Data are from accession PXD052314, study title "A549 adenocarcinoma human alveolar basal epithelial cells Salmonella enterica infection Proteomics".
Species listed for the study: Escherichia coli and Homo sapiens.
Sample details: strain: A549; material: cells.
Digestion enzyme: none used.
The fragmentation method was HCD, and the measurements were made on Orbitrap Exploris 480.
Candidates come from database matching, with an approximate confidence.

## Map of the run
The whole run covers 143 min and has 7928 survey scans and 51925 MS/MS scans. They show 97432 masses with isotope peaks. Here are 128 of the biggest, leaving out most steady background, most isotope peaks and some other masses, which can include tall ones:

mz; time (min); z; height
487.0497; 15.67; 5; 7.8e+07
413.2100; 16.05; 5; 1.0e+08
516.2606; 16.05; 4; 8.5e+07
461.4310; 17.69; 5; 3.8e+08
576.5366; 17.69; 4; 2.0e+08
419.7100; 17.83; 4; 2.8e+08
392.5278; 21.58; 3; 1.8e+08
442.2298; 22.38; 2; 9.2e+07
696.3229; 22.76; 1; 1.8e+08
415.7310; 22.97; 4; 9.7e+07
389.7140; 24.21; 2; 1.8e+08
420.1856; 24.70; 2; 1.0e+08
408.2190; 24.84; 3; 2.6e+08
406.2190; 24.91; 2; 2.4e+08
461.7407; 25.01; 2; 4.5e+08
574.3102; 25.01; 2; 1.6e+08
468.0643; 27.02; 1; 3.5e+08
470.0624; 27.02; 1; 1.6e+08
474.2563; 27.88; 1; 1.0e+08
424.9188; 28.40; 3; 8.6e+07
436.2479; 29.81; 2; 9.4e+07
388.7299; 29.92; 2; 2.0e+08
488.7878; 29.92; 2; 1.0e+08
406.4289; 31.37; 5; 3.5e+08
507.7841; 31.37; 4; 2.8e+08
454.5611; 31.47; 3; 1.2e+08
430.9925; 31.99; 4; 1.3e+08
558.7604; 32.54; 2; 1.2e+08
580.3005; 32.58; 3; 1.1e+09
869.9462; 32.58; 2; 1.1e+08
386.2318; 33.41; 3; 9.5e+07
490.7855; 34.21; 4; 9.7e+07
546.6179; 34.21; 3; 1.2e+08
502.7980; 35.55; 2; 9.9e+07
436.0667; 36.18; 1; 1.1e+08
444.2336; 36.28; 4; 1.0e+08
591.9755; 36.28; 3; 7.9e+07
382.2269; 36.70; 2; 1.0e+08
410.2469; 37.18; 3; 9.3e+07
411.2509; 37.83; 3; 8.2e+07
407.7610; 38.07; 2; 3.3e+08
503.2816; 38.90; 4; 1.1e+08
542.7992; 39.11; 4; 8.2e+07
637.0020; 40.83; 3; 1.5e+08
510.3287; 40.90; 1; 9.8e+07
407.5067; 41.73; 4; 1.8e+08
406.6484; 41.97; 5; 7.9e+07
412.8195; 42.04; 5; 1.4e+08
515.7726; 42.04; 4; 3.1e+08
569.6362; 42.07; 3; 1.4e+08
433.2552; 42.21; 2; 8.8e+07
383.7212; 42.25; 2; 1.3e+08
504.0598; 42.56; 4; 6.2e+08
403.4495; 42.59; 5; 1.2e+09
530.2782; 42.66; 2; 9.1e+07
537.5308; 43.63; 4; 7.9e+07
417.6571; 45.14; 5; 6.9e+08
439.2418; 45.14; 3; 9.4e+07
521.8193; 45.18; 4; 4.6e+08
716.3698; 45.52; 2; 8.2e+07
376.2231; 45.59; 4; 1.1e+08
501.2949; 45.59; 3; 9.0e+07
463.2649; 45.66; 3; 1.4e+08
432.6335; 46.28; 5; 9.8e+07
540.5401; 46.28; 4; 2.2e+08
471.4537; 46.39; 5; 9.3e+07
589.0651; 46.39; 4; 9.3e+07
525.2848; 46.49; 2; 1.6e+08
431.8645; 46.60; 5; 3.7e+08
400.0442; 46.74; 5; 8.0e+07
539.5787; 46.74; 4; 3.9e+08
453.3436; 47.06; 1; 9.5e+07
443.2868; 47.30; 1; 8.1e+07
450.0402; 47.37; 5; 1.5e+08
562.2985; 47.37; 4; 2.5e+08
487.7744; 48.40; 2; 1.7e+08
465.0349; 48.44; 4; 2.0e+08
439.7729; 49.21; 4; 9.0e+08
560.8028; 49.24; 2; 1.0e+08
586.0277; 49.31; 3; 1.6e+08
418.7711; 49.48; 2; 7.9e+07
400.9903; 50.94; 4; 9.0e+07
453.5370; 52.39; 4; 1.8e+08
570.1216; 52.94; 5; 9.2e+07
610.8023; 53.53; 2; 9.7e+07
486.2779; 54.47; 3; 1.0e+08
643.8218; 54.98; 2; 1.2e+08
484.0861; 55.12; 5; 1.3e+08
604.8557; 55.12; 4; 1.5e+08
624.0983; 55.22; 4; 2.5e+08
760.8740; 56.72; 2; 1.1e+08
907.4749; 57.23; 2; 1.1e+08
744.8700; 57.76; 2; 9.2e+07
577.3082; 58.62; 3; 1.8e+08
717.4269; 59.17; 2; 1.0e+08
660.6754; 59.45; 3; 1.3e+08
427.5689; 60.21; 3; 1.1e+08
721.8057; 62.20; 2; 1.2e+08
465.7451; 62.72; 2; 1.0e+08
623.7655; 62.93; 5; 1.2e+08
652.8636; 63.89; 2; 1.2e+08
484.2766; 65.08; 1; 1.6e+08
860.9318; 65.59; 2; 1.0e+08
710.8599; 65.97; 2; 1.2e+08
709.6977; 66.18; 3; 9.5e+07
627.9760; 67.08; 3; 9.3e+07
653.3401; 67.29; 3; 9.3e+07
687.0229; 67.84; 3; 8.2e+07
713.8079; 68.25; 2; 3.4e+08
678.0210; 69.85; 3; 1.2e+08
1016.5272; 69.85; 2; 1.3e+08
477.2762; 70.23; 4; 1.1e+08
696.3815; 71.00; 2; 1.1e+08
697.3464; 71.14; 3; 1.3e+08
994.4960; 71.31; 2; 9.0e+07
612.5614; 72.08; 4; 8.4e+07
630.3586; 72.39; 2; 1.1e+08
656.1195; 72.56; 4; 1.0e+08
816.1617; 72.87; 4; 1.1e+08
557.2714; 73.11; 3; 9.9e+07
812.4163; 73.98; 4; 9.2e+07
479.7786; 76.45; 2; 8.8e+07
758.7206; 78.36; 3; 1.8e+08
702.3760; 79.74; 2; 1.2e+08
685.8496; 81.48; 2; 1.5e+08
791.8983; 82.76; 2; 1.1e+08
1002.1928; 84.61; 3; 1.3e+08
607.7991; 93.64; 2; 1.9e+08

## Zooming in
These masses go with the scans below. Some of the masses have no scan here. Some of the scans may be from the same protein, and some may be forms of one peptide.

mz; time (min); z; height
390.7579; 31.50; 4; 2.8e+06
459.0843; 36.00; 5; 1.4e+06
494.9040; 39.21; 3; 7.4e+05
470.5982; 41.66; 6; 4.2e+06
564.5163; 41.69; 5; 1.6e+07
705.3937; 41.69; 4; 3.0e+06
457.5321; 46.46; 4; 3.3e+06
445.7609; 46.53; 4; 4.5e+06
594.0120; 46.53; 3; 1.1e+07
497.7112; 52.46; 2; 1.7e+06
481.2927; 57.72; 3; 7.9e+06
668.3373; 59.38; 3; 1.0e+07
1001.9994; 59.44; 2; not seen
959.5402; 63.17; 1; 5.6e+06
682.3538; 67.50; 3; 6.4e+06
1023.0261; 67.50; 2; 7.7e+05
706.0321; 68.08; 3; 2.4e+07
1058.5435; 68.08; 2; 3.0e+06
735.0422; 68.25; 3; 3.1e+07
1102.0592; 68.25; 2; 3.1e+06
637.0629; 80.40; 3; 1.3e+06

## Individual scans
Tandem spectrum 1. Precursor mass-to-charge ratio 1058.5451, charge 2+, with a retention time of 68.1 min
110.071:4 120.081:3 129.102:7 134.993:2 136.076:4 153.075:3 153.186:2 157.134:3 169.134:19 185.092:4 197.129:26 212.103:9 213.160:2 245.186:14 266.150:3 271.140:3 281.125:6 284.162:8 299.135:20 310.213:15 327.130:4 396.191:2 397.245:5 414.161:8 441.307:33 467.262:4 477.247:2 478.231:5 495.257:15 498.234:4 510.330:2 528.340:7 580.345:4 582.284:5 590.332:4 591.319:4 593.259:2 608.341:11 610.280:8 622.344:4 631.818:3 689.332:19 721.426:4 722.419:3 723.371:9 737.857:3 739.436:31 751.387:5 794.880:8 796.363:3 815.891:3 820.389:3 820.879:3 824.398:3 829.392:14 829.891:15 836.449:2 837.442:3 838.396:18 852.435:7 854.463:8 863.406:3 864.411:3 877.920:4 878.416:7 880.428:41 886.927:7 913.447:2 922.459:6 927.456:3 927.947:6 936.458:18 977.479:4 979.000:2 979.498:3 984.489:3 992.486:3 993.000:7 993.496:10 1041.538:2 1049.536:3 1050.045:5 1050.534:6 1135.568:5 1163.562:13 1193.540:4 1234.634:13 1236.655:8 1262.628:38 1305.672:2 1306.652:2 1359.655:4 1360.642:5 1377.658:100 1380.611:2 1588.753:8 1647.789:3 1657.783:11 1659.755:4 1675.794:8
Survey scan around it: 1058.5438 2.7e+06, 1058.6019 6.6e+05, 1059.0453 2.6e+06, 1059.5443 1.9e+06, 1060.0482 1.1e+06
Identified fragments: 110.071 = imm. H; 157.134 = a2; 169.134 = PV-CO internal; 185.092 = SP internal; 197.129 = PV internal; 212.103 = PN internal; 213.160 = VL internal; 245.186 = y2; 266.150 = SPV-H2O internal; 281.125 = PNS-H2O internal; 284.162 = SPV internal; 299.135 = PNS internal; 310.213 = PVL internal; 327.130 = DPN internal; 396.191 = PNSP internal; 397.245 = SPVL internal; 414.161 = DPNS internal; 441.307 = y4; 495.257 = PNSPV internal; 498.234 = PWVD internal; 510.330 = y5-H2O; 528.340 = y5; 582.284 = b10(2+); 608.341 = PNSPVL internal; 622.344 = b6; 631.818 = b11(2+); 689.332 = b12(2+); 721.426 = y7-H2O; 737.857 = b13(2+); 739.436 = y7; 751.387 = b7; 794.880 = b14(2+); 829.392 = b15-H2O(2+); 829.891 = b15-NH3(2+); 836.449 = y8-H2O; 837.442 = y8-NH3; 838.396 = b15(2+); 852.435 = a8; 854.463 = y8; 863.406 = b8-NH3; 877.920 = b16-H2O(2+); 878.416 = b16-NH3(2+); 880.428 = b8; 886.927 = b16(2+); 927.456 = b17-H2O(2+); 927.947 = b17-NH3(2+); 936.458 = b17(2+); 977.479 = b9; 984.489 = b18-NH3(2+); 993.000 = b18(2+); 993.496 = b18(2+) 13C; 1049.536 = prec-H2O(2+); 1050.045 = prec-H2O(2+) 13C; 1135.568 = a10; 1163.562 = b10; 1234.634 = a11; 1236.655 = y11; 1262.628 = b11; 1359.655 = b12-H2O; 1360.642 = b12-NH3; 1377.658 = b12; 1588.753 = b14; 1647.789 = a15; 1657.783 = b15-H2O; 1675.794 = b15
Proposed sequence: ALGSHREEPWVDPNSPVLL, probability 99%
Protein: Aldo-keto reductase family 1 member C1 (AKR1C1, Q04828) (or a close relative)

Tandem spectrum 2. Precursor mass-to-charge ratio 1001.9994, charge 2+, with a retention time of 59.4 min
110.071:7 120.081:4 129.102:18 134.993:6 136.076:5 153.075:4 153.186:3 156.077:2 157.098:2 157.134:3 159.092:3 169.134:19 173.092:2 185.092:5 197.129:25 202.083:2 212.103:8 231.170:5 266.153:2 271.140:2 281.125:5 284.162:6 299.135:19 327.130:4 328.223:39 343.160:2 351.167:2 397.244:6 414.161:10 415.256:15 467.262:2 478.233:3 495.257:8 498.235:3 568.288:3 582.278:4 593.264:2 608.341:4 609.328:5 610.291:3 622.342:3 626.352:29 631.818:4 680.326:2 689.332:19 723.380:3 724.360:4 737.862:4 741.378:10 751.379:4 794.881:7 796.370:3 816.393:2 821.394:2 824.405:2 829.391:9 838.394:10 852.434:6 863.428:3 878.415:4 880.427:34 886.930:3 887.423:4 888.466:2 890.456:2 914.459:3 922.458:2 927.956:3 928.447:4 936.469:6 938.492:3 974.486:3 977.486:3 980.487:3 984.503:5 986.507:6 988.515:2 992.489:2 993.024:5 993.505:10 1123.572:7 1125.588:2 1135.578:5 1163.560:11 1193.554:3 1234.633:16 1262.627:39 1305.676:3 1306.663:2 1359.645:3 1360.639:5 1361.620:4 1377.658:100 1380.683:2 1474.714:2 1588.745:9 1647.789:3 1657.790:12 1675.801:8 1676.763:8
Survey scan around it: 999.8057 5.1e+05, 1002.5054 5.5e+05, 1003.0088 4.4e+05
Relative to scan 1, the neutral mass is about 113.09 Da lighter. Shared peaks include scan 1's b12, b12(2+), b13(2+), b14, b14(2+), b15, b15(2+) and b16(2+). Moved by the same mass: that scan's y4 to 328.223 (y3 here), y5 to 415.256 (y4 here), y7 to 626.352 (y6 here), y8 to 741.378 (y7 here), y11 to 1123.572 (y10 here).
Identified fragments: 110.071 = imm. H; 157.098 = SP-CO internal; 157.134 = a2; 159.092 = imm. W; 169.134 = PV-CO internal; 185.092 = SP internal; 197.129 = PV internal; 202.083 = NS internal; 212.103 = PN internal; 231.170 = y2; 281.125 = PNS-H2O internal; 284.162 = SPV internal; 299.135 = PNS internal; 327.130 = DPN internal; 328.223 = y3; 397.244 = y4-H2O; 414.161 = DPNS internal; 415.256 = y4; 495.257 = PNSPV internal; 498.235 = PWVD internal; 582.278 = b10(2+); 608.341 = y6-H2O; 609.328 = y6-NH3; 622.342 = b6; 626.352 = y6; 631.818 = b11(2+); 680.326 = b12-H2O(2+); 689.332 = b12(2+); 724.360 = y7-NH3; 737.862 = b13(2+); 741.378 = y7; 751.379 = b7; 794.881 = b14(2+); 829.391 = b15-H2O(2+); 838.394 = b15(2+); 852.434 = a8; 878.415 = b16-NH3(2+); 880.427 = b8; 886.930 = b16(2+); 977.486 = b9; 1123.572 = y10; 1163.560 = b10; 1234.633 = a11; 1262.627 = b11; 1359.645 = b12-H2O; 1360.639 = b12-NH3; 1377.658 = b12; 1474.714 = b13; 1588.745 = b14; 1647.789 = a15; 1657.790 = b15-H2O; 1675.801 = b15
Proposed sequence: ALGSHREEPWVDPNSPVL, probability 99%
Protein: Aldo-keto reductase family 1 member C1 (AKR1C1, Q04828) (or a close relative)

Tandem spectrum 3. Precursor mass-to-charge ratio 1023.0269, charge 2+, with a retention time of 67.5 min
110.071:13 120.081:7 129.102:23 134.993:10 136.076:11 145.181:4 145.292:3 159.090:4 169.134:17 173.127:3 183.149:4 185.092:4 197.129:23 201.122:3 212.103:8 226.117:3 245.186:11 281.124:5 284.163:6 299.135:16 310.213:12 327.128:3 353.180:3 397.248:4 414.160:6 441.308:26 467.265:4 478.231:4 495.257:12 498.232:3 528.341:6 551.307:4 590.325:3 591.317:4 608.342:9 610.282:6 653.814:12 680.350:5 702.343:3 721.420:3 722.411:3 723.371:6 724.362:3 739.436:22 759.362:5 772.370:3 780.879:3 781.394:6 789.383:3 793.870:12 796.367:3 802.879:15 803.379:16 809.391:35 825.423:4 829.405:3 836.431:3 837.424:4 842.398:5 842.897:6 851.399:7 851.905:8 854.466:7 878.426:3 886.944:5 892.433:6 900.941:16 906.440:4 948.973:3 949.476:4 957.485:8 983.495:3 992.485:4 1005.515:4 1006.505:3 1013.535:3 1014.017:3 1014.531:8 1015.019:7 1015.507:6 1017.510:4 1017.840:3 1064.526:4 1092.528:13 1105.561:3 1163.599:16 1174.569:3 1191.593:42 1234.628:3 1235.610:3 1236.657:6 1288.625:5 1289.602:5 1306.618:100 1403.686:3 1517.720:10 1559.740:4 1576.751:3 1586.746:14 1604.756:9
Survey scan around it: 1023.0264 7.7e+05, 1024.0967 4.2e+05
Relative to scan 1, the neutral mass is about 71.04 Da lighter. Shared peaks include scan 1's y2, y4, y5, y7, y8 and y11. Shifted by that mass: that scan's b6 to 551.307 (b5 here), b7 to 680.350 (b6 here), b8 to 809.391 (b7 here), b9 to 906.440 (b8 here), b10 to 1092.528 (b9 here).
Identified fragments: 110.071 = imm. H; 159.090 = imm. W; 169.134 = PV-CO internal; 185.092 = SP internal; 197.129 = PV internal; 212.103 = PN internal; 245.186 = y2; 281.124 = PNS-H2O internal; 284.163 = SPV internal; 299.135 = PNS internal; 310.213 = PVL internal; 327.128 = DPN internal; 397.248 = SPVL internal; 414.160 = DPNS internal; 441.308 = y4; 495.257 = PNSPV internal; 528.341 = y5; 551.307 = b5; 608.342 = PNSPVL internal; 653.814 = b11(2+); 680.350 = b6; 702.343 = b12(2+); 721.420 = y7-H2O; 722.411 = y7-NH3; 739.436 = y7; 759.362 = b13(2+); 781.394 = a7; 793.870 = b14-H2O(2+); 802.879 = b14(2+); 803.379 = b14(2+) 13C; 809.391 = b7; 842.398 = b15-H2O(2+); 842.897 = b15-NH3(2+); 851.399 = b15(2+); 851.905 = b15(2+) 13C; 854.466 = y8; 892.433 = b16-NH3(2+); 900.941 = b16(2+); 906.440 = b8; 948.973 = b17-NH3(2+); 949.476 = b17-NH3(2+) 13C; 957.485 = b17(2+); 1014.017 = prec-H2O(2+); 1064.526 = a9; 1092.528 = b9; 1163.599 = a10; 1174.569 = b10-NH3; 1191.593 = b10; 1236.657 = y11; 1288.625 = b11-H2O; 1289.602 = b11-NH3; 1306.618 = b11; 1403.686 = b12; 1517.720 = b13; 1576.751 = a14; 1586.746 = b14-H2O; 1604.756 = b14
Proposed sequence: LGSHREEPWVDPNSPVLL, probability 99%
Protein: Aldo-keto reductase family 1 member C1 (AKR1C1, Q04828) (or a close relative)

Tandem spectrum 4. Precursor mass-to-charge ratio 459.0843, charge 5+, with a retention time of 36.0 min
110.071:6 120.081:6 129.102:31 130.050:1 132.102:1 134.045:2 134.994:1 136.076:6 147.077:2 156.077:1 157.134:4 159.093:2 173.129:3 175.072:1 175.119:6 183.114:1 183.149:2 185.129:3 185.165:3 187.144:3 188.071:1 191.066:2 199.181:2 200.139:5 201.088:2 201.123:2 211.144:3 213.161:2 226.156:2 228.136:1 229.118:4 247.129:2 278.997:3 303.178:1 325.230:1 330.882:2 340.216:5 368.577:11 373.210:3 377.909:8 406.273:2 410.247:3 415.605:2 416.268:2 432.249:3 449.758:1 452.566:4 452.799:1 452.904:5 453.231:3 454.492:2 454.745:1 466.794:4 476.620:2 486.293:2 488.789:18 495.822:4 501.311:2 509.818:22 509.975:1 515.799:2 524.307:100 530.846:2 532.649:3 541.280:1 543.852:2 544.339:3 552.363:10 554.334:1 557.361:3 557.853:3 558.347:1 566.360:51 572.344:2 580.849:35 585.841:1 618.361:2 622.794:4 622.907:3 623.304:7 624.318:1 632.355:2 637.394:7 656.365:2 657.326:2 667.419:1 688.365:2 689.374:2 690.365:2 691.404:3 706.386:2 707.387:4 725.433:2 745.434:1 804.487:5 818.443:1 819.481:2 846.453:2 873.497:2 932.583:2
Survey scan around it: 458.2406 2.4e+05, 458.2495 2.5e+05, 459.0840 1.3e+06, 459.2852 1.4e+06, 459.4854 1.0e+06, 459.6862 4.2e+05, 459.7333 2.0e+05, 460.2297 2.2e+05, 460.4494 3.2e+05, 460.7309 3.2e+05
Identified fragments: 110.071 = imm. H; 136.076 = imm. Y; 157.134 = AL-CO internal; 175.119 = y1; 183.114 = b2-NH3; 185.129 = AL internal; 200.139 = b2; 303.178 = y2; 340.216 = b9(3+); 377.909 = b10(3+); 415.605 = b11(3+); 432.249 = y6(2+); 488.789 = y7(2+); 509.818 = b9(2+); 515.799 = y8-NH3(2+); 524.307 = y8(2+); 566.360 = b10(2+); 580.849 = y9(2+); 622.907 = b11(2+); 637.394 = y10(2+); 707.387 = y5; 846.453 = y6-NH3
Proposed sequence: AKKHKRTPALIALRYQLQR, probability 98%
Protein: Aldo-keto reductase family 1 member C1 (AKR1C1, Q04828) (or a close relative)

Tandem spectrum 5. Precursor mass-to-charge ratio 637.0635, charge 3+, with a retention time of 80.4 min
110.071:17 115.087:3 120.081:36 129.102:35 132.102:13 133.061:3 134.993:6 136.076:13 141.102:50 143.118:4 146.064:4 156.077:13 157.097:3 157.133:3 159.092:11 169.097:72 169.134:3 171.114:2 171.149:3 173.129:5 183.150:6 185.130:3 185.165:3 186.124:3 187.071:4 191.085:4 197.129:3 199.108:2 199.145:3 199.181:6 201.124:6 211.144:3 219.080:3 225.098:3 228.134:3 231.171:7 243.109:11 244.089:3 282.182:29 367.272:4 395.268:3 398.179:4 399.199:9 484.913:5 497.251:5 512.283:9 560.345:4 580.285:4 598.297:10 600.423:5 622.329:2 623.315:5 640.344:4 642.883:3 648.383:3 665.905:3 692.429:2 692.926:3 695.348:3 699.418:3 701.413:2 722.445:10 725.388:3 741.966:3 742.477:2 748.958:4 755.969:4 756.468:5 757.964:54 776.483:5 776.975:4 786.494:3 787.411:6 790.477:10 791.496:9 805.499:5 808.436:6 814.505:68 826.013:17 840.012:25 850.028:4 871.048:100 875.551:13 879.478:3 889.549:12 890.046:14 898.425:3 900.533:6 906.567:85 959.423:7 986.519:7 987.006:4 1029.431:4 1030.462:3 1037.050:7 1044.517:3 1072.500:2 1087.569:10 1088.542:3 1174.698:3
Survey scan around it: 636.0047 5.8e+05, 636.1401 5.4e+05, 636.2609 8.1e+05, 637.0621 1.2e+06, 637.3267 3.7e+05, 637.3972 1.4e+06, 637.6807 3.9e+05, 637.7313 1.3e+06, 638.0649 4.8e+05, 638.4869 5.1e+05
Identified fragments: 129.102 = GV-CO internal; 132.102 = y1; 136.076 = imm. Y; 141.102 = a2; 157.097 = GV internal; 157.133 = AL-CO internal; 169.097 = b2; 171.149 = VV-CO internal; 185.130 = AL internal; 199.145 = VV internal; 231.171 = y2; 282.182 = b3; 367.272 = a4; 395.268 = b4; 665.905 = y11(2+); 722.445 = y12(2+); 757.964 = y13(2+); 790.477 = b14(2+); 814.505 = y14(2+); 840.012 = b15(2+); 871.048 = y15(2+); 889.549 = b16(2+); 890.046 = b16(2+) 13C; 906.567 = y16(2+); 1174.698 = y10
Proposed sequence: PALIALRYQLQRGVVVL, probability 99%
Protein: Aldo-keto reductase family 1 member C1 (AKR1C1, Q04828) (or a close relative)

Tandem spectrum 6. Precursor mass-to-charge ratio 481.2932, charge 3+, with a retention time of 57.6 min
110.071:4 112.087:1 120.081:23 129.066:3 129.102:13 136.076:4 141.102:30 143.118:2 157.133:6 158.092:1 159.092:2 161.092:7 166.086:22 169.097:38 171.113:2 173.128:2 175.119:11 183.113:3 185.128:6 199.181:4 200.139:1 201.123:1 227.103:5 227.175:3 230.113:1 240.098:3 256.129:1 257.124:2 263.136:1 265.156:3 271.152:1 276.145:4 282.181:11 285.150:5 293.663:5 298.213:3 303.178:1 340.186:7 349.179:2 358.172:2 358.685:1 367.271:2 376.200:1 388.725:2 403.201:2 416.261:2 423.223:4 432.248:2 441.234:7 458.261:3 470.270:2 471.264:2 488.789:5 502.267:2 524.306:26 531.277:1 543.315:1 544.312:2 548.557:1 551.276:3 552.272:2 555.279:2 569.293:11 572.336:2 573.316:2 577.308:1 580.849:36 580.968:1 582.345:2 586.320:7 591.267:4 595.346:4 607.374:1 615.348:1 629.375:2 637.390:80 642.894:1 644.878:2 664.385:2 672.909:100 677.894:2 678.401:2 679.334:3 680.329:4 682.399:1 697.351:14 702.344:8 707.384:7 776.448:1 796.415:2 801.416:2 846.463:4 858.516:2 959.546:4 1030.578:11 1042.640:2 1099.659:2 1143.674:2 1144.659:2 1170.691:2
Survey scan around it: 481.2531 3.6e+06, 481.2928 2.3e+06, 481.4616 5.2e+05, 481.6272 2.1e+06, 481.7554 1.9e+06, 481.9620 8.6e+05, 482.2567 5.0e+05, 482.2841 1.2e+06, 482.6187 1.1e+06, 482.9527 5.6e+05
Against scan 5, the neutral mass is about 467.31 Da lighter. Recurring here: that scan's b2 and b3. Moved by the same mass, divided by the ion's charge: scan 5's y10 to 707.384 (y5 here), y11(2+) to 432.248 (y6(2+) here), y12(2+) to 488.789 (y7(2+) here), y13(2+) to 524.306 (y8(2+) here), y14(2+) to 580.849 (y9(2+) here).
Identified fragments: 112.087 = imm. R-NH3; 136.076 = imm. Y; 141.102 = a2; 157.133 = AL-CO internal; 158.092 = y1-NH3; 169.097 = b2; 175.119 = y1; 185.128 = AL internal; 199.181 = LI-CO internal; 227.175 = LI internal; 282.181 = b3; 298.213 = ALI internal; 303.178 = y2; 416.261 = y3; 432.248 = y6(2+); 488.789 = y7(2+); 524.306 = y8(2+); 572.336 = y9-NH3(2+); 580.849 = y9(2+); 637.390 = y10(2+); 672.909 = y11(2+); 707.384 = y5; 846.463 = y6-NH3; 959.546 = y7-NH3; 1030.578 = y8-NH3
Proposed sequence: PALIALRYQLQR, probability 99%
Protein: Aldo-keto reductase family 1 member C1 (AKR1C1, Q04828) (or a close relative)

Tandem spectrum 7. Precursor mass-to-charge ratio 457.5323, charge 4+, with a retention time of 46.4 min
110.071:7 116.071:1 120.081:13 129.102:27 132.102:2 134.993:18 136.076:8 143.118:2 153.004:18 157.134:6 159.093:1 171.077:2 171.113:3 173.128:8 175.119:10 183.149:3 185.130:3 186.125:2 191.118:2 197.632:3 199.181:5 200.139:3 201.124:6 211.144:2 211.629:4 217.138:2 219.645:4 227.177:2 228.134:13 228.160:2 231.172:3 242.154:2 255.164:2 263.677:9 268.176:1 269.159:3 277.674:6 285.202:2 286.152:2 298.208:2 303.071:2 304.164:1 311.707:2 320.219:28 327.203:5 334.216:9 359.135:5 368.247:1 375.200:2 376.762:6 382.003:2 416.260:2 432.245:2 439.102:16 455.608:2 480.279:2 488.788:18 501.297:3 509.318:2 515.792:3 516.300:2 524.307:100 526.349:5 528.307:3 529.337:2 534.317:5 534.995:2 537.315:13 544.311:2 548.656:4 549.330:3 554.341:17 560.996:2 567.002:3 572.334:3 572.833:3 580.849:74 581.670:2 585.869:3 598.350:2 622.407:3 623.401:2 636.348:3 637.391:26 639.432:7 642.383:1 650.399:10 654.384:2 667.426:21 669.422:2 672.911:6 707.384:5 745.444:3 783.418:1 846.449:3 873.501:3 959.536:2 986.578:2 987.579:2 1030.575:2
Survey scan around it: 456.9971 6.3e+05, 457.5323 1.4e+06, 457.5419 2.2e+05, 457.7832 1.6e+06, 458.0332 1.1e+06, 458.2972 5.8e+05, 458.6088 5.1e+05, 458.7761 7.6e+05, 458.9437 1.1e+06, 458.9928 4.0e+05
Relative to scan 6, this peptide measures about 385.24 Da heavier. The peaks in common include that scan's y3, y5, y6(2+), y7(2+), y8(2+), y9(2+), y10(2+) and y11(2+). Moved by the same mass: that scan's b2 to 554.341 (b5 here), b3 to 667.426 (b6 here).
Identified fragments: 136.076 = imm. Y; 157.134 = AL-CO internal; 175.119 = y1; 185.130 = AL internal; 199.181 = LI-CO internal; 227.177 = LI internal; 242.154 = b4(2+); 268.176 = b2-NH3; 269.159 = b5-NH3(2+); 277.674 = b5(2+); 285.202 = b2; 286.152 = y2-NH3; 334.216 = b6(2+); 416.260 = y3; 432.245 = y6(2+); 480.279 = y7-NH3(2+); 488.788 = y7(2+); 515.792 = y8-NH3(2+); 524.307 = y8(2+); 526.349 = a5; 537.315 = b5-NH3; 554.341 = b5; 572.334 = y9-NH3(2+); 572.833 = y9-NH3(2+) 13C; 580.849 = y9(2+); 637.391 = y10(2+); 639.432 = a6; 650.399 = b6-NH3; 667.426 = b6; 672.911 = y11(2+); 707.384 = y5; 959.536 = y7-NH3; 1030.575 = y8-NH3
Proposed sequence: KRTPALIALRYQLQR, probability 99%
Protein: Aldo-keto reductase family 1 member C1 (AKR1C1, Q04828) (or a close relative)

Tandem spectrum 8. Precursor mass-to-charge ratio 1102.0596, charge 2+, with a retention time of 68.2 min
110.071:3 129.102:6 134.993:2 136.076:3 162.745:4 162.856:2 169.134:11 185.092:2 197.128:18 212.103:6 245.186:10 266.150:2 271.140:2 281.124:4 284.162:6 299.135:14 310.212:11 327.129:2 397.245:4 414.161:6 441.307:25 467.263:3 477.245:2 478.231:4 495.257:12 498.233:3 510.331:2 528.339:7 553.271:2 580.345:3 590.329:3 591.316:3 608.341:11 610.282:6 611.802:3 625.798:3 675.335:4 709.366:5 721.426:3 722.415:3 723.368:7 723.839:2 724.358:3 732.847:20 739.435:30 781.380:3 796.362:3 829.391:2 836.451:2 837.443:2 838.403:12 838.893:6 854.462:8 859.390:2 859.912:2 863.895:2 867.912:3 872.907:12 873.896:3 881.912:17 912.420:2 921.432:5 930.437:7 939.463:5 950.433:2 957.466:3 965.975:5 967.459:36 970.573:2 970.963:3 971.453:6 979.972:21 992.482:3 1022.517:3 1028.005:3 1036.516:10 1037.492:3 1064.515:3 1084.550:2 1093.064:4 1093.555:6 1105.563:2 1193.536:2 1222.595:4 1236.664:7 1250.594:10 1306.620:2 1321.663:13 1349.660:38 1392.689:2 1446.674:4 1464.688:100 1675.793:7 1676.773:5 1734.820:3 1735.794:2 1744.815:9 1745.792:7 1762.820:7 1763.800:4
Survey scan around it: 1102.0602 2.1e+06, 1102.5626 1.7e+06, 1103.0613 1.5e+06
Relative to scan 1, this peptide measures about 87.03 Da heavier. Recurring here: scan 1's y2, y4, y5, y7, y8 and y11. Moved by the same mass, divided by the ion's charge: scan 1's b8 to 967.459 (b9 here), b9 to 1064.515 (b10 here), b10 to 1250.594 (b11 here), b10(2+) to 625.798 (b11(2+) here), b11 to 1349.660 (b12 here).
Identified fragments: 110.071 = imm. H; 169.134 = PV-CO internal; 185.092 = SP internal; 197.128 = PV internal; 212.103 = PN internal; 245.186 = y2; 266.150 = SPV-H2O internal; 281.124 = PNS-H2O internal; 284.162 = SPV internal; 299.135 = PNS internal; 310.212 = PVL internal; 327.129 = DPN internal; 397.245 = SPVL internal; 414.161 = DPNS internal; 441.307 = y4; 495.257 = PNSPV internal; 498.233 = PWVD internal; 510.331 = y5-H2O; 528.339 = y5; 553.271 = b6; 608.341 = PNSPVL internal; 625.798 = b11(2+); 675.335 = b12(2+); 721.426 = y7-H2O; 722.415 = y7-NH3; 723.839 = b13-H2O(2+); 732.847 = b13(2+); 739.435 = y7; 781.380 = b14(2+); 829.391 = b15-H2O(2+); 836.451 = y8-H2O; 837.443 = y8-NH3; 854.462 = y8; 872.907 = b16-H2O(2+); 881.912 = b16(2+); 921.432 = b17-H2O(2+); 930.437 = b17(2+); 939.463 = a9; 950.433 = b9-NH3; 967.459 = b9; 970.963 = b18-H2O(2+); 971.453 = b18-NH3(2+); 979.972 = b18(2+); 1028.005 = b19-NH3(2+); 1036.516 = b19(2+); 1064.515 = b10; 1093.064 = prec-H2O(2+); 1093.555 = prec-NH3(2+); 1222.595 = a11; 1236.664 = y11; 1250.594 = b11; 1321.663 = a12; 1349.660 = b12; 1446.674 = b13-H2O; 1464.688 = b13; 1675.793 = b15; 1734.820 = a16; 1744.815 = b16-H2O; 1745.792 = b16-NH3; 1762.820 = b16
Proposed sequence: SALGSHREEPWVDPNSPVLL, probability 99%
Protein: Aldo-keto reductase family 1 member C1 (AKR1C1, Q04828) (or a close relative)

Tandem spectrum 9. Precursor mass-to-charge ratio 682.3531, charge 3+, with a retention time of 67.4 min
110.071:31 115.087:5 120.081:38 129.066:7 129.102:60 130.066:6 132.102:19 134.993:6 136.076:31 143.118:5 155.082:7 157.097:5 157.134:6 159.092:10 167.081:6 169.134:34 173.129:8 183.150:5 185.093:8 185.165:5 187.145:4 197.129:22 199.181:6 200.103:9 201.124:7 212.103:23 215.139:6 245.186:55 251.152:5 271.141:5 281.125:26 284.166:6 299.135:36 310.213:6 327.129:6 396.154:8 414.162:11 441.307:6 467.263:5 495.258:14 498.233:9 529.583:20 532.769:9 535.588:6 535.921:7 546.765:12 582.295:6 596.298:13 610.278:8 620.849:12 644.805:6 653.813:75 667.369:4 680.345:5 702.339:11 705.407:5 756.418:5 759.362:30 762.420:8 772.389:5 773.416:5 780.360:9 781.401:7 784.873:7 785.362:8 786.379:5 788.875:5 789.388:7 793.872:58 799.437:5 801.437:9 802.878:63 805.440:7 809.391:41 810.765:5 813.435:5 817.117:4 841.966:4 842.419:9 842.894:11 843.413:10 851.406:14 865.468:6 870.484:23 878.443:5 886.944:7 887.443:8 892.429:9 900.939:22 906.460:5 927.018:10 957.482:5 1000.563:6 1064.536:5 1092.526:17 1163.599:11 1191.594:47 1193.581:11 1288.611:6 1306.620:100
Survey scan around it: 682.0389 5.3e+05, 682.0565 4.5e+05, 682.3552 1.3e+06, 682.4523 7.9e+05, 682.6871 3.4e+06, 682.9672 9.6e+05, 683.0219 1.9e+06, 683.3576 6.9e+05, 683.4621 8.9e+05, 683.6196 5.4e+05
The same neutral mass as scan 3, in a different charge state and at about the same time. The peaks in common include scan 3's b12(2+), b13(2+), b14(2+), b15(2+), b16(2+), b17(2+), y2 and y4.
Identified fragments: 110.071 = imm. H; 132.102 = y1; 143.118 = a2; 157.097 = SP-CO internal; 159.092 = imm. W; 167.081 = SP-H2O internal; 169.134 = PV-CO internal; 185.093 = SP internal; 197.129 = PV internal; 212.103 = PN internal; 245.186 = y2; 281.125 = PNS-H2O internal; 299.135 = PNS internal; 310.213 = PVL internal; 327.129 = DPN internal; 414.162 = DPNS internal; 441.307 = y4; 495.258 = PNSPV internal; 498.233 = PWVD internal; 546.765 = b9(2+); 596.298 = b10(2+); 644.805 = b11-H2O(2+); 653.813 = b11(2+); 680.345 = b6; 702.339 = b12(2+); 759.362 = b13(2+); 781.401 = a7; 793.872 = b14-H2O(2+); 802.878 = b14(2+); 809.391 = b7; 842.894 = b15-NH3(2+); 851.406 = b15(2+); 892.429 = b16-NH3(2+); 900.939 = b16(2+); 957.482 = b17(2+); 1092.526 = b9; 1163.599 = a10; 1191.594 = b10; 1288.611 = b11-H2O; 1306.620 = b11
Proposed sequence: LGSHREEPWVDPNSPVLL, probability 99%
Protein: Aldo-keto reductase family 1 member C1 (AKR1C1, Q04828) (or a close relative)

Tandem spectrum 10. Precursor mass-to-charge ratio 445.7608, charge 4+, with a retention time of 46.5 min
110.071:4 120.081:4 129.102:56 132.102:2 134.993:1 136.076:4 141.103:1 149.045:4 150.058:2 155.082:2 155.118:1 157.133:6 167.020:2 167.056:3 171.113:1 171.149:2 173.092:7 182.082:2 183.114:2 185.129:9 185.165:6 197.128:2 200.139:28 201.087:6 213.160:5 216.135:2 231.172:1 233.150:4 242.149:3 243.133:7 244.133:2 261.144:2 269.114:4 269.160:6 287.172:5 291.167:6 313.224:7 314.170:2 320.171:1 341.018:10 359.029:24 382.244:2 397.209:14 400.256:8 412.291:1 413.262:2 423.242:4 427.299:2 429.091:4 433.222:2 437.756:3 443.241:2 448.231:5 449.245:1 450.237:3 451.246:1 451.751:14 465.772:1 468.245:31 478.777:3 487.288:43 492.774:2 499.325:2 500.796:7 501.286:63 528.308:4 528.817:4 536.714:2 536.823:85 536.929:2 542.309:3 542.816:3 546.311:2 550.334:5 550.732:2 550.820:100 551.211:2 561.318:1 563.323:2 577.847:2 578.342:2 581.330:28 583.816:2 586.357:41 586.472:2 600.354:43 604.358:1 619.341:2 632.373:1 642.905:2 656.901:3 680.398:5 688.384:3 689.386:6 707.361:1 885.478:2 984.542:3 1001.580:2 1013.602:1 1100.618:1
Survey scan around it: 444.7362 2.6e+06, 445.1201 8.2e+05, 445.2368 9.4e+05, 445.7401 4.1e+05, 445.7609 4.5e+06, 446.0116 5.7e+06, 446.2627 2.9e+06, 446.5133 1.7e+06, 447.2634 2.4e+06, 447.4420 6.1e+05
Identified fragments: 136.076 = imm. Y; 157.133 = LA-CO internal; 182.082 = y1; 185.129 = LA internal; 185.165 = VL-CO internal; 200.139 = AK internal; 213.160 = VL internal; 216.135 = KS internal; 242.149 = QL internal; 269.114 = y2; 269.160 = AKS-H2O internal; 287.172 = AKS internal; 291.167 = y5(2+); 313.224 = LAK internal; 320.171 = b2; 397.209 = y3; 400.256 = LAKS internal; 412.291 = VLAK internal; 423.242 = b6(2+); 443.241 = b7-NH3(2+); 448.231 = b3; 450.237 = y4-H2O; 451.751 = b7(2+); 468.245 = y4; 492.774 = b8-NH3(2+); 501.286 = b8(2+); 542.309 = b9-NH3(2+); 550.820 = b9(2+); 561.318 = b4; 563.323 = y5-H2O; 581.330 = y5; 600.354 = b10(2+); 656.901 = b11(2+); 680.398 = y6; 885.478 = b7-NH3; 984.542 = b8-NH3
Proposed sequence: RYQLQRGVVVLAKSY, probability 99%
Protein: Aldo-keto reductase family 1 member C1 (AKR1C1, Q04828) (or a close relative)

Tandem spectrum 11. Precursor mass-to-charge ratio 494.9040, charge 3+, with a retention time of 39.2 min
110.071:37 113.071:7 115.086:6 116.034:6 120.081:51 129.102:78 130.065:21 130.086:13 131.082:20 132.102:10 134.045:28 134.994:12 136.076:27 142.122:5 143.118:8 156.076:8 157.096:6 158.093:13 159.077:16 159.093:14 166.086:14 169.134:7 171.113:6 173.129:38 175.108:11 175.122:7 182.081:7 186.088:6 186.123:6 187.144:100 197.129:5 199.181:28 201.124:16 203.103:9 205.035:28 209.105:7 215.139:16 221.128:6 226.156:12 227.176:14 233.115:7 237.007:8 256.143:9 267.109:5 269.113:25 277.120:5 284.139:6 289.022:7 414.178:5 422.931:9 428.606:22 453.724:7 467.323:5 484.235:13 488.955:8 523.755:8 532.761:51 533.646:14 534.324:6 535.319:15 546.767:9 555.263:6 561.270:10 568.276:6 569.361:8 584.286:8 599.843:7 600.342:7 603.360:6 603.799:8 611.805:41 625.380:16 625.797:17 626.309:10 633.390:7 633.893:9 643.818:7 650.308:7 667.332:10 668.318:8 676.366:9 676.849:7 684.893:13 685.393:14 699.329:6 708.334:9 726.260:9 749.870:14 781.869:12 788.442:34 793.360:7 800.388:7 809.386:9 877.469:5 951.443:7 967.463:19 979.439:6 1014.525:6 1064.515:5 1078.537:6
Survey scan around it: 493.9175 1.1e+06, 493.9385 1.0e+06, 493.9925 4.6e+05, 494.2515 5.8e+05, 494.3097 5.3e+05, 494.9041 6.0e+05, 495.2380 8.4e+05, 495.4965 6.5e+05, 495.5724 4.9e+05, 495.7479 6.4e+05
Relative to scan 8, the neutral mass is about 720.41 Da lighter. Recurring here: that scan's b9, b10 and b11(2+). Shifted by that mass: that scan's y8 to 134.045 (y1 here).
Identified fragments: 110.071 = imm. H; 116.034 = y1-H2O; 131.082 = a2; 134.045 = y1; 159.077 = b2; 159.093 = imm. W; 233.115 = y2; 484.235 = b9(2+); 523.755 = b10-H2O(2+); 532.761 = b10(2+); 625.797 = b11(2+); 967.463 = b9; 1064.515 = b10
Proposed sequence: SALGSHREEPWVD, probability 90%
Protein: Aldo-keto reductase family 1 member C1 (AKR1C1, Q04828) (or a close relative)

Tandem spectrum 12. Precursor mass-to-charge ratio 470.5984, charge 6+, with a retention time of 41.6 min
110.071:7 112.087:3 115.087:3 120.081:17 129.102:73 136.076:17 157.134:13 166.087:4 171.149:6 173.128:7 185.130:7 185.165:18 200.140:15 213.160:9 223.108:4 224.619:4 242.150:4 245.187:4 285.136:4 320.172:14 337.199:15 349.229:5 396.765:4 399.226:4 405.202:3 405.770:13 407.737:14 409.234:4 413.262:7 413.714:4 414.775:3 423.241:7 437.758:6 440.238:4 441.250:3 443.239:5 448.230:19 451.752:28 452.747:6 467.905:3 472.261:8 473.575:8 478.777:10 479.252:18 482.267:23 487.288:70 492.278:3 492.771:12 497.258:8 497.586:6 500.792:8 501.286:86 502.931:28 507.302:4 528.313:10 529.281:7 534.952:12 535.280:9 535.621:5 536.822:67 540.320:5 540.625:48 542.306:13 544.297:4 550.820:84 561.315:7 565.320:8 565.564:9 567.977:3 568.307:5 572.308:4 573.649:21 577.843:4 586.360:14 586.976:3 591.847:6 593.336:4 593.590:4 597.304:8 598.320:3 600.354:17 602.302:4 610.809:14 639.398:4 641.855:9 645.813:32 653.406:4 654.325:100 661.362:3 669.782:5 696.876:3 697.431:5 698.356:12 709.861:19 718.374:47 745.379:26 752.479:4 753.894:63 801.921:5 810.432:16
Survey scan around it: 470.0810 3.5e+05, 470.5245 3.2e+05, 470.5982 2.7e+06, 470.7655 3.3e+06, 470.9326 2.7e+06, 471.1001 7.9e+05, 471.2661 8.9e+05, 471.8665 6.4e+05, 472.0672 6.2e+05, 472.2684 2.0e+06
Relative to scan 10, the neutral mass is about 1038.53 Da heavier. Recurring here: scan 10's b2, b3, b4, b6(2+), b7(2+), b8(2+), b9(2+) and b10(2+). Moved by the same mass, divided by the ion's charge: that scan's y5(2+) to 810.432 (y13(2+) here).
Identified fragments: 112.087 = imm. R-NH3; 136.076 = imm. Y; 157.134 = LA-CO internal; 185.130 = LA internal; 185.165 = VL-CO internal; 200.140 = AK internal; 213.160 = VL internal; 224.619 = b3(2+); 242.150 = QL internal; 320.172 = b2; 399.226 = y6-NH3(2+); 407.737 = y6(2+); 423.241 = b6(2+); 443.239 = b7-NH3(2+); 448.230 = b3; 451.752 = b7(2+); 472.261 = y7(2+); 479.252 = y11(3+); 492.278 = b8-H2O(2+); 492.771 = b8-NH3(2+); 501.286 = b8(2+); 502.931 = y12(3+); 529.281 = y8(2+); 540.625 = y13(3+); 542.306 = b9-NH3(2+); 550.820 = b9(2+); 561.315 = b4; 573.649 = y14(3+); 591.847 = b10-NH3(2+); 600.354 = b10(2+); 602.302 = y9-NH3(2+); 610.809 = y9(2+); 645.813 = y10-NH3(2+); 654.325 = y10(2+); 709.861 = y11-NH3(2+); 718.374 = y11(2+); 745.379 = y12-NH3(2+); 753.894 = y12(2+); 801.921 = y13-NH3(2+); 810.432 = y13(2+)
Proposed sequence: RYQLQRGVVVLAKSYNEQRIRQN, probability 99%
Protein: Aldo-keto reductase family 1 member C1 (AKR1C1, Q04828) (or a close relative)

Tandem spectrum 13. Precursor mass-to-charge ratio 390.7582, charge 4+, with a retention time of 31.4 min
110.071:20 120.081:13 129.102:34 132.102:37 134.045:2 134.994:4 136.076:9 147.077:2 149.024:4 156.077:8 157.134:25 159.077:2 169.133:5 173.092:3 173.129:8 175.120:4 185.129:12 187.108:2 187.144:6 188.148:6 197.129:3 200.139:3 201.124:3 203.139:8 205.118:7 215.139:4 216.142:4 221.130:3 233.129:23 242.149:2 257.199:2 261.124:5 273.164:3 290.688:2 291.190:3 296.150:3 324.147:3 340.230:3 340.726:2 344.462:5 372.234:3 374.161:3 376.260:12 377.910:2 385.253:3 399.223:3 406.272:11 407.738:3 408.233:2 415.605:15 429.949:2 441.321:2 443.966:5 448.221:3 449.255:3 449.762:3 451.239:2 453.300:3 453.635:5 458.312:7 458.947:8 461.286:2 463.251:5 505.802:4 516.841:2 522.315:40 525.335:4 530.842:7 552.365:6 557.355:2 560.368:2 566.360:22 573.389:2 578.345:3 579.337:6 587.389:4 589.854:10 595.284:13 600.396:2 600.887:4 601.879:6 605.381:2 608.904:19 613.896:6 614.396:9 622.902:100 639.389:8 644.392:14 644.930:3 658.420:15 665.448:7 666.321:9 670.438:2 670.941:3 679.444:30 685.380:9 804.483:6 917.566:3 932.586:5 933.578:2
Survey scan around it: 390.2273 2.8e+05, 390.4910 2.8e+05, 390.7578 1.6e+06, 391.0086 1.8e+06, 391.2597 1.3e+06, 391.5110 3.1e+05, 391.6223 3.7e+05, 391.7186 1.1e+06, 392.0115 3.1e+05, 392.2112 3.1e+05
Identified fragments: 110.071 = imm. H; 132.102 = y1; 157.134 = a2; 185.129 = b2; 203.139 = y2; 377.910 = b10(3+); 415.605 = b11(3+); 441.321 = b4; 453.300 = b12(3+); 453.635 = b12(3+) 13C; 530.842 = b9(2+); 557.355 = b10-H2O(2+); 560.368 = b5-H2O; 566.360 = b10(2+); 613.896 = b11-H2O(2+); 614.396 = b11-NH3(2+); 622.902 = b11(2+); 670.438 = b12-H2O(2+); 679.444 = b12(2+)
Proposed sequence: LAKKHKRTPALIAL, probability 95%
Protein: Aldo-keto reductase family 1 member C1 (AKR1C1, Q04828) (or a close relative)

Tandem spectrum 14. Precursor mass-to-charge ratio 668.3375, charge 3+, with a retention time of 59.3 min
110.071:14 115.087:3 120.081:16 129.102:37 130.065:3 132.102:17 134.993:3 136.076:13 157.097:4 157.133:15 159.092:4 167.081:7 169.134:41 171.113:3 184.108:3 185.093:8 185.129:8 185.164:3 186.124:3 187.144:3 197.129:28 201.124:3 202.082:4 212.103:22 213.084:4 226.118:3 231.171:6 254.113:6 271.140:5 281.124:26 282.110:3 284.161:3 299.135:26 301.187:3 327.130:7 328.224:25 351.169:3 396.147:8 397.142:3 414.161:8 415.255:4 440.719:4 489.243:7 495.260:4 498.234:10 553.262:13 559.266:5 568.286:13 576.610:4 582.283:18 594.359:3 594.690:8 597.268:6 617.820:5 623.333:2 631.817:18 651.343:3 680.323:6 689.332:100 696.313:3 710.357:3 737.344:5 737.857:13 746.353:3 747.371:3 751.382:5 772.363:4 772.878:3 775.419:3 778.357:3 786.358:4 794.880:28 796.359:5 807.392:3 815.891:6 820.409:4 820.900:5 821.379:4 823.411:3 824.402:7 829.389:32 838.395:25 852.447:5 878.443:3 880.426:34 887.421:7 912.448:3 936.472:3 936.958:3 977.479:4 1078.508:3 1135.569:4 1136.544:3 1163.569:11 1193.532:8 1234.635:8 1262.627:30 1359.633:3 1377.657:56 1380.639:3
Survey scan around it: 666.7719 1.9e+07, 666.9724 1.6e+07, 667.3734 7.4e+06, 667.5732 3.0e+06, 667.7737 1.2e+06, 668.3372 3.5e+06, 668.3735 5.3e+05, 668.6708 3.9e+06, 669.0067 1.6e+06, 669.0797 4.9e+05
The same neutral mass as scan 2, at another charge and at about the same time. Shared peaks include that scan's b12, b12(2+), b13(2+), b14(2+), b15(2+), y2, y3 and y4.
Identified fragments: 110.071 = imm. H; 132.102 = y1; 157.097 = SP-CO internal; 157.133 = a2; 159.092 = imm. W; 167.081 = SP-H2O internal; 169.134 = PV-CO internal; 171.113 = LG internal; 184.108 = PN-CO internal; 185.093 = SP internal; 185.129 = b2; 197.129 = PV internal; 202.082 = NS internal; 212.103 = PN internal; 231.171 = y2; 281.124 = PNS-H2O internal; 284.161 = SPV internal; 299.135 = PNS internal; 327.130 = DPN internal; 328.224 = y3; 414.161 = DPNS internal; 415.255 = y4; 440.719 = b8(2+); 489.243 = b9(2+); 495.260 = PNSPV internal; 498.234 = PWVD internal; 582.283 = b10(2+); 631.817 = b11(2+); 680.323 = b12-H2O(2+); 689.332 = b12(2+); 737.857 = b13(2+); 751.382 = b7; 794.880 = b14(2+); 829.389 = b15-H2O(2+); 838.395 = b15(2+); 880.426 = b8; 977.479 = b9; 1135.569 = a10; 1163.569 = b10; 1234.635 = a11; 1262.627 = b11; 1359.633 = b12-H2O; 1377.657 = b12
Proposed sequence: ALGSHREEPWVDPNSPVL, probability 99%
Protein: Aldo-keto reductase family 1 member C1 (AKR1C1, Q04828) (or a close relative)

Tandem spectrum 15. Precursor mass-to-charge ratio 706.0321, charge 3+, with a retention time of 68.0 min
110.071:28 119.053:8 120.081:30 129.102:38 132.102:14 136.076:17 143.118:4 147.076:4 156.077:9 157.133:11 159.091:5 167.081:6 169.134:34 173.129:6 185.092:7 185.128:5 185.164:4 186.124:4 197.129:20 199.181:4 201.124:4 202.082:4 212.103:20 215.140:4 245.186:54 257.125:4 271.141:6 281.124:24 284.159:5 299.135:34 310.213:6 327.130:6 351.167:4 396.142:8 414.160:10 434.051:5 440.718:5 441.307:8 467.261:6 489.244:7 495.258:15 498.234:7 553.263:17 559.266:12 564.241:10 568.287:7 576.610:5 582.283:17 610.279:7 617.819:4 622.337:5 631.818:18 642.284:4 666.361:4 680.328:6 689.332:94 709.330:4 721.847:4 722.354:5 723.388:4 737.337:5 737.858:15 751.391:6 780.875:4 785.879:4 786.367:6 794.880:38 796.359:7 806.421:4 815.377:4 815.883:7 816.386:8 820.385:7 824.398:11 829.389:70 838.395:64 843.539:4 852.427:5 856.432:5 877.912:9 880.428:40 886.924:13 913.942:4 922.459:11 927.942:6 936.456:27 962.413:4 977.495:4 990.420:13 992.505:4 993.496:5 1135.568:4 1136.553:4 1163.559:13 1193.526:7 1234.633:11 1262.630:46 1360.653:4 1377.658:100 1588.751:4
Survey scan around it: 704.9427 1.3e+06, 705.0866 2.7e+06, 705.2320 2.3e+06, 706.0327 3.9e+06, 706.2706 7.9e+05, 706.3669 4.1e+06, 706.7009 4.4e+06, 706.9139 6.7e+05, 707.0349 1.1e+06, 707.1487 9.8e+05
The same neutral mass as scan 1, in a different charge state and at about the same time. The peaks in common include that scan's b13(2+), b14, b14(2+), b15(2+), b16(2+), b17(2+), y2 and y4.
Identified fragments: 110.071 = imm. H; 132.102 = y1; 157.133 = a2; 159.091 = imm. W; 167.081 = SP-H2O internal; 169.134 = PV-CO internal; 185.092 = SP internal; 185.128 = b2; 197.129 = PV internal; 202.082 = NS internal; 212.103 = PN internal; 245.186 = y2; 281.124 = PNS-H2O internal; 284.159 = SPV internal; 299.135 = PNS internal; 310.213 = PVL internal; 327.130 = DPN internal; 414.160 = DPNS internal; 440.718 = b8(2+); 441.307 = y4; 489.244 = b9(2+); 495.258 = PNSPV internal; 498.234 = PWVD internal; 582.283 = b10(2+); 622.337 = b6; 631.818 = b11(2+); 680.328 = b12-H2O(2+); 689.332 = b12(2+); 709.330 = PWVDPN internal; 723.388 = a7; 737.858 = b13(2+); 751.391 = b7; 785.879 = b14-H2O(2+); 786.367 = b14-NH3(2+); 794.880 = b14(2+); 829.389 = b15-H2O(2+); 838.395 = b15(2+); 852.427 = a8; 877.912 = b16-H2O(2+); 880.428 = b8; 886.924 = b16(2+); 927.942 = b17-NH3(2+); 936.456 = b17(2+); 1135.568 = a10; 1163.559 = b10; 1234.633 = a11; 1262.630 = b11; 1377.658 = b12; 1588.751 = b14
Proposed sequence: ALGSHREEPWVDPNSPVLL, probability 99%
Protein: Aldo-keto reductase family 1 member C1 (AKR1C1, Q04828) (or a close relative)

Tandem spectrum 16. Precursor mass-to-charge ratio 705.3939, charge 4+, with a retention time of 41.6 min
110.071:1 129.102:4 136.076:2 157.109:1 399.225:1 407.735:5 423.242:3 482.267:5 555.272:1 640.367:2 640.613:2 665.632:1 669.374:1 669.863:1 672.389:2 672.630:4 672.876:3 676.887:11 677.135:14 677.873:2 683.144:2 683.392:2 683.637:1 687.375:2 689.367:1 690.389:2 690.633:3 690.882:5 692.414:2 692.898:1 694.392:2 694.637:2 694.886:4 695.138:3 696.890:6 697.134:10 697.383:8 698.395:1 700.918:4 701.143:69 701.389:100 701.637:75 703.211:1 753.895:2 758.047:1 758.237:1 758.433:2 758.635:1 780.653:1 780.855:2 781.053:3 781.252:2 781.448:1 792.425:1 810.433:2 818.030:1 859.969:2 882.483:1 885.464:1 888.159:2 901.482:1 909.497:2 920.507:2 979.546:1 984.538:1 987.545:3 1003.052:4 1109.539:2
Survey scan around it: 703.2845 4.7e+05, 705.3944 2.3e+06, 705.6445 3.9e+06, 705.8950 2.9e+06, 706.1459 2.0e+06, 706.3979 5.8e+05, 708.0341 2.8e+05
Same neutral mass as scan 12, in a different charge state and at about the same time. Shared peaks include scan 12's b6(2+), y6(2+), y12(2+) and y13(2+).
Identified fragments: 136.076 = imm. Y; 399.225 = y6-NH3(2+); 407.735 = y6(2+); 423.242 = b6(2+); 669.374 = y5-NH3; 689.367 = b5; 692.414 = b12(2+); 701.143 = prec-NH3(4+); 701.389 = prec-NH3(4+) 13C; 701.637 = prec-NH3(4+) 13C2; 753.895 = y12(2+); 810.433 = y13(2+); 859.969 = y14(2+); 885.464 = b7-NH3; 888.159 = y22(3+); 909.497 = y15(2+); 984.538 = b8-NH3; 987.545 = y17(2+); 1003.052 = b17(2+)
Proposed sequence: RYQLQRGVVVLAKSYNEQRIRQN, probability 90%
Protein: Aldo-keto reductase family 1 member C1 (AKR1C1, Q04828) (or a close relative)

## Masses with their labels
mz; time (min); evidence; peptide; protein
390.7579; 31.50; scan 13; LAKKHKRTPALIAL; AKR1C1 (or a close relative)
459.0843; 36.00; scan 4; AKKHKRTPALIALRYQLQR; AKR1C1 (or a close relative)
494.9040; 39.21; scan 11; SALGSHREEPWVD; AKR1C1 (or a close relative)
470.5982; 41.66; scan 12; RYQLQRGVVVLAKSYNEQRIRQN; AKR1C1 (or a close relative)
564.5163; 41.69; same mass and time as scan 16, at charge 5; RYQLQRGVVVLAKSYNEQRIRQN; AKR1C1 (or a close relative)
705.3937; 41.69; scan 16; RYQLQRGVVVLAKSYNEQRIRQN; AKR1C1 (or a close relative)
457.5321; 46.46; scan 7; KRTPALIALRYQLQR; AKR1C1 (or a close relative)
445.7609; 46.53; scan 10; RYQLQRGVVVLAKSY; AKR1C1 (or a close relative)
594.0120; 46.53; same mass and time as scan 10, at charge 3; RYQLQRGVVVLAKSY; AKR1C1 (or a close relative)
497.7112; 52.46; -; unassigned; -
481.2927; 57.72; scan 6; PALIALRYQLQR; AKR1C1 (or a close relative)
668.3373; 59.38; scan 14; ALGSHREEPWVDPNSPVL; AKR1C1 (or a close relative)
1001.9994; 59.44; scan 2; ALGSHREEPWVDPNSPVL; AKR1C1 (or a close relative)
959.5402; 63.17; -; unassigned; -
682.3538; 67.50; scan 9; LGSHREEPWVDPNSPVLL; AKR1C1 (or a close relative)
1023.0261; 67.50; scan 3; LGSHREEPWVDPNSPVLL; AKR1C1 (or a close relative)
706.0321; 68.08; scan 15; ALGSHREEPWVDPNSPVLL; AKR1C1 (or a close relative)
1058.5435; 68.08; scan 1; ALGSHREEPWVDPNSPVLL; AKR1C1 (or a close relative)
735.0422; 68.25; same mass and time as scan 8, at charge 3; SALGSHREEPWVDPNSPVLL; AKR1C1 (or a close relative)
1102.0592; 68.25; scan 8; SALGSHREEPWVDPNSPVLL; AKR1C1 (or a close relative)
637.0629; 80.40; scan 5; PALIALRYQLQRGVVVL; AKR1C1 (or a close relative)

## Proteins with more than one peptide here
- Scans 1, 2, 3, 4, 5, 6, 7, 8, 9, 10, 11, 12, 13, 14, 15 and 16: 12 peptides of Aldo-keto reductase family 1 member C1 (AKR1C1, Q04828). These scans cover residues 217-236 and 244-280 of its 323 residues. Each could also come from a close relative.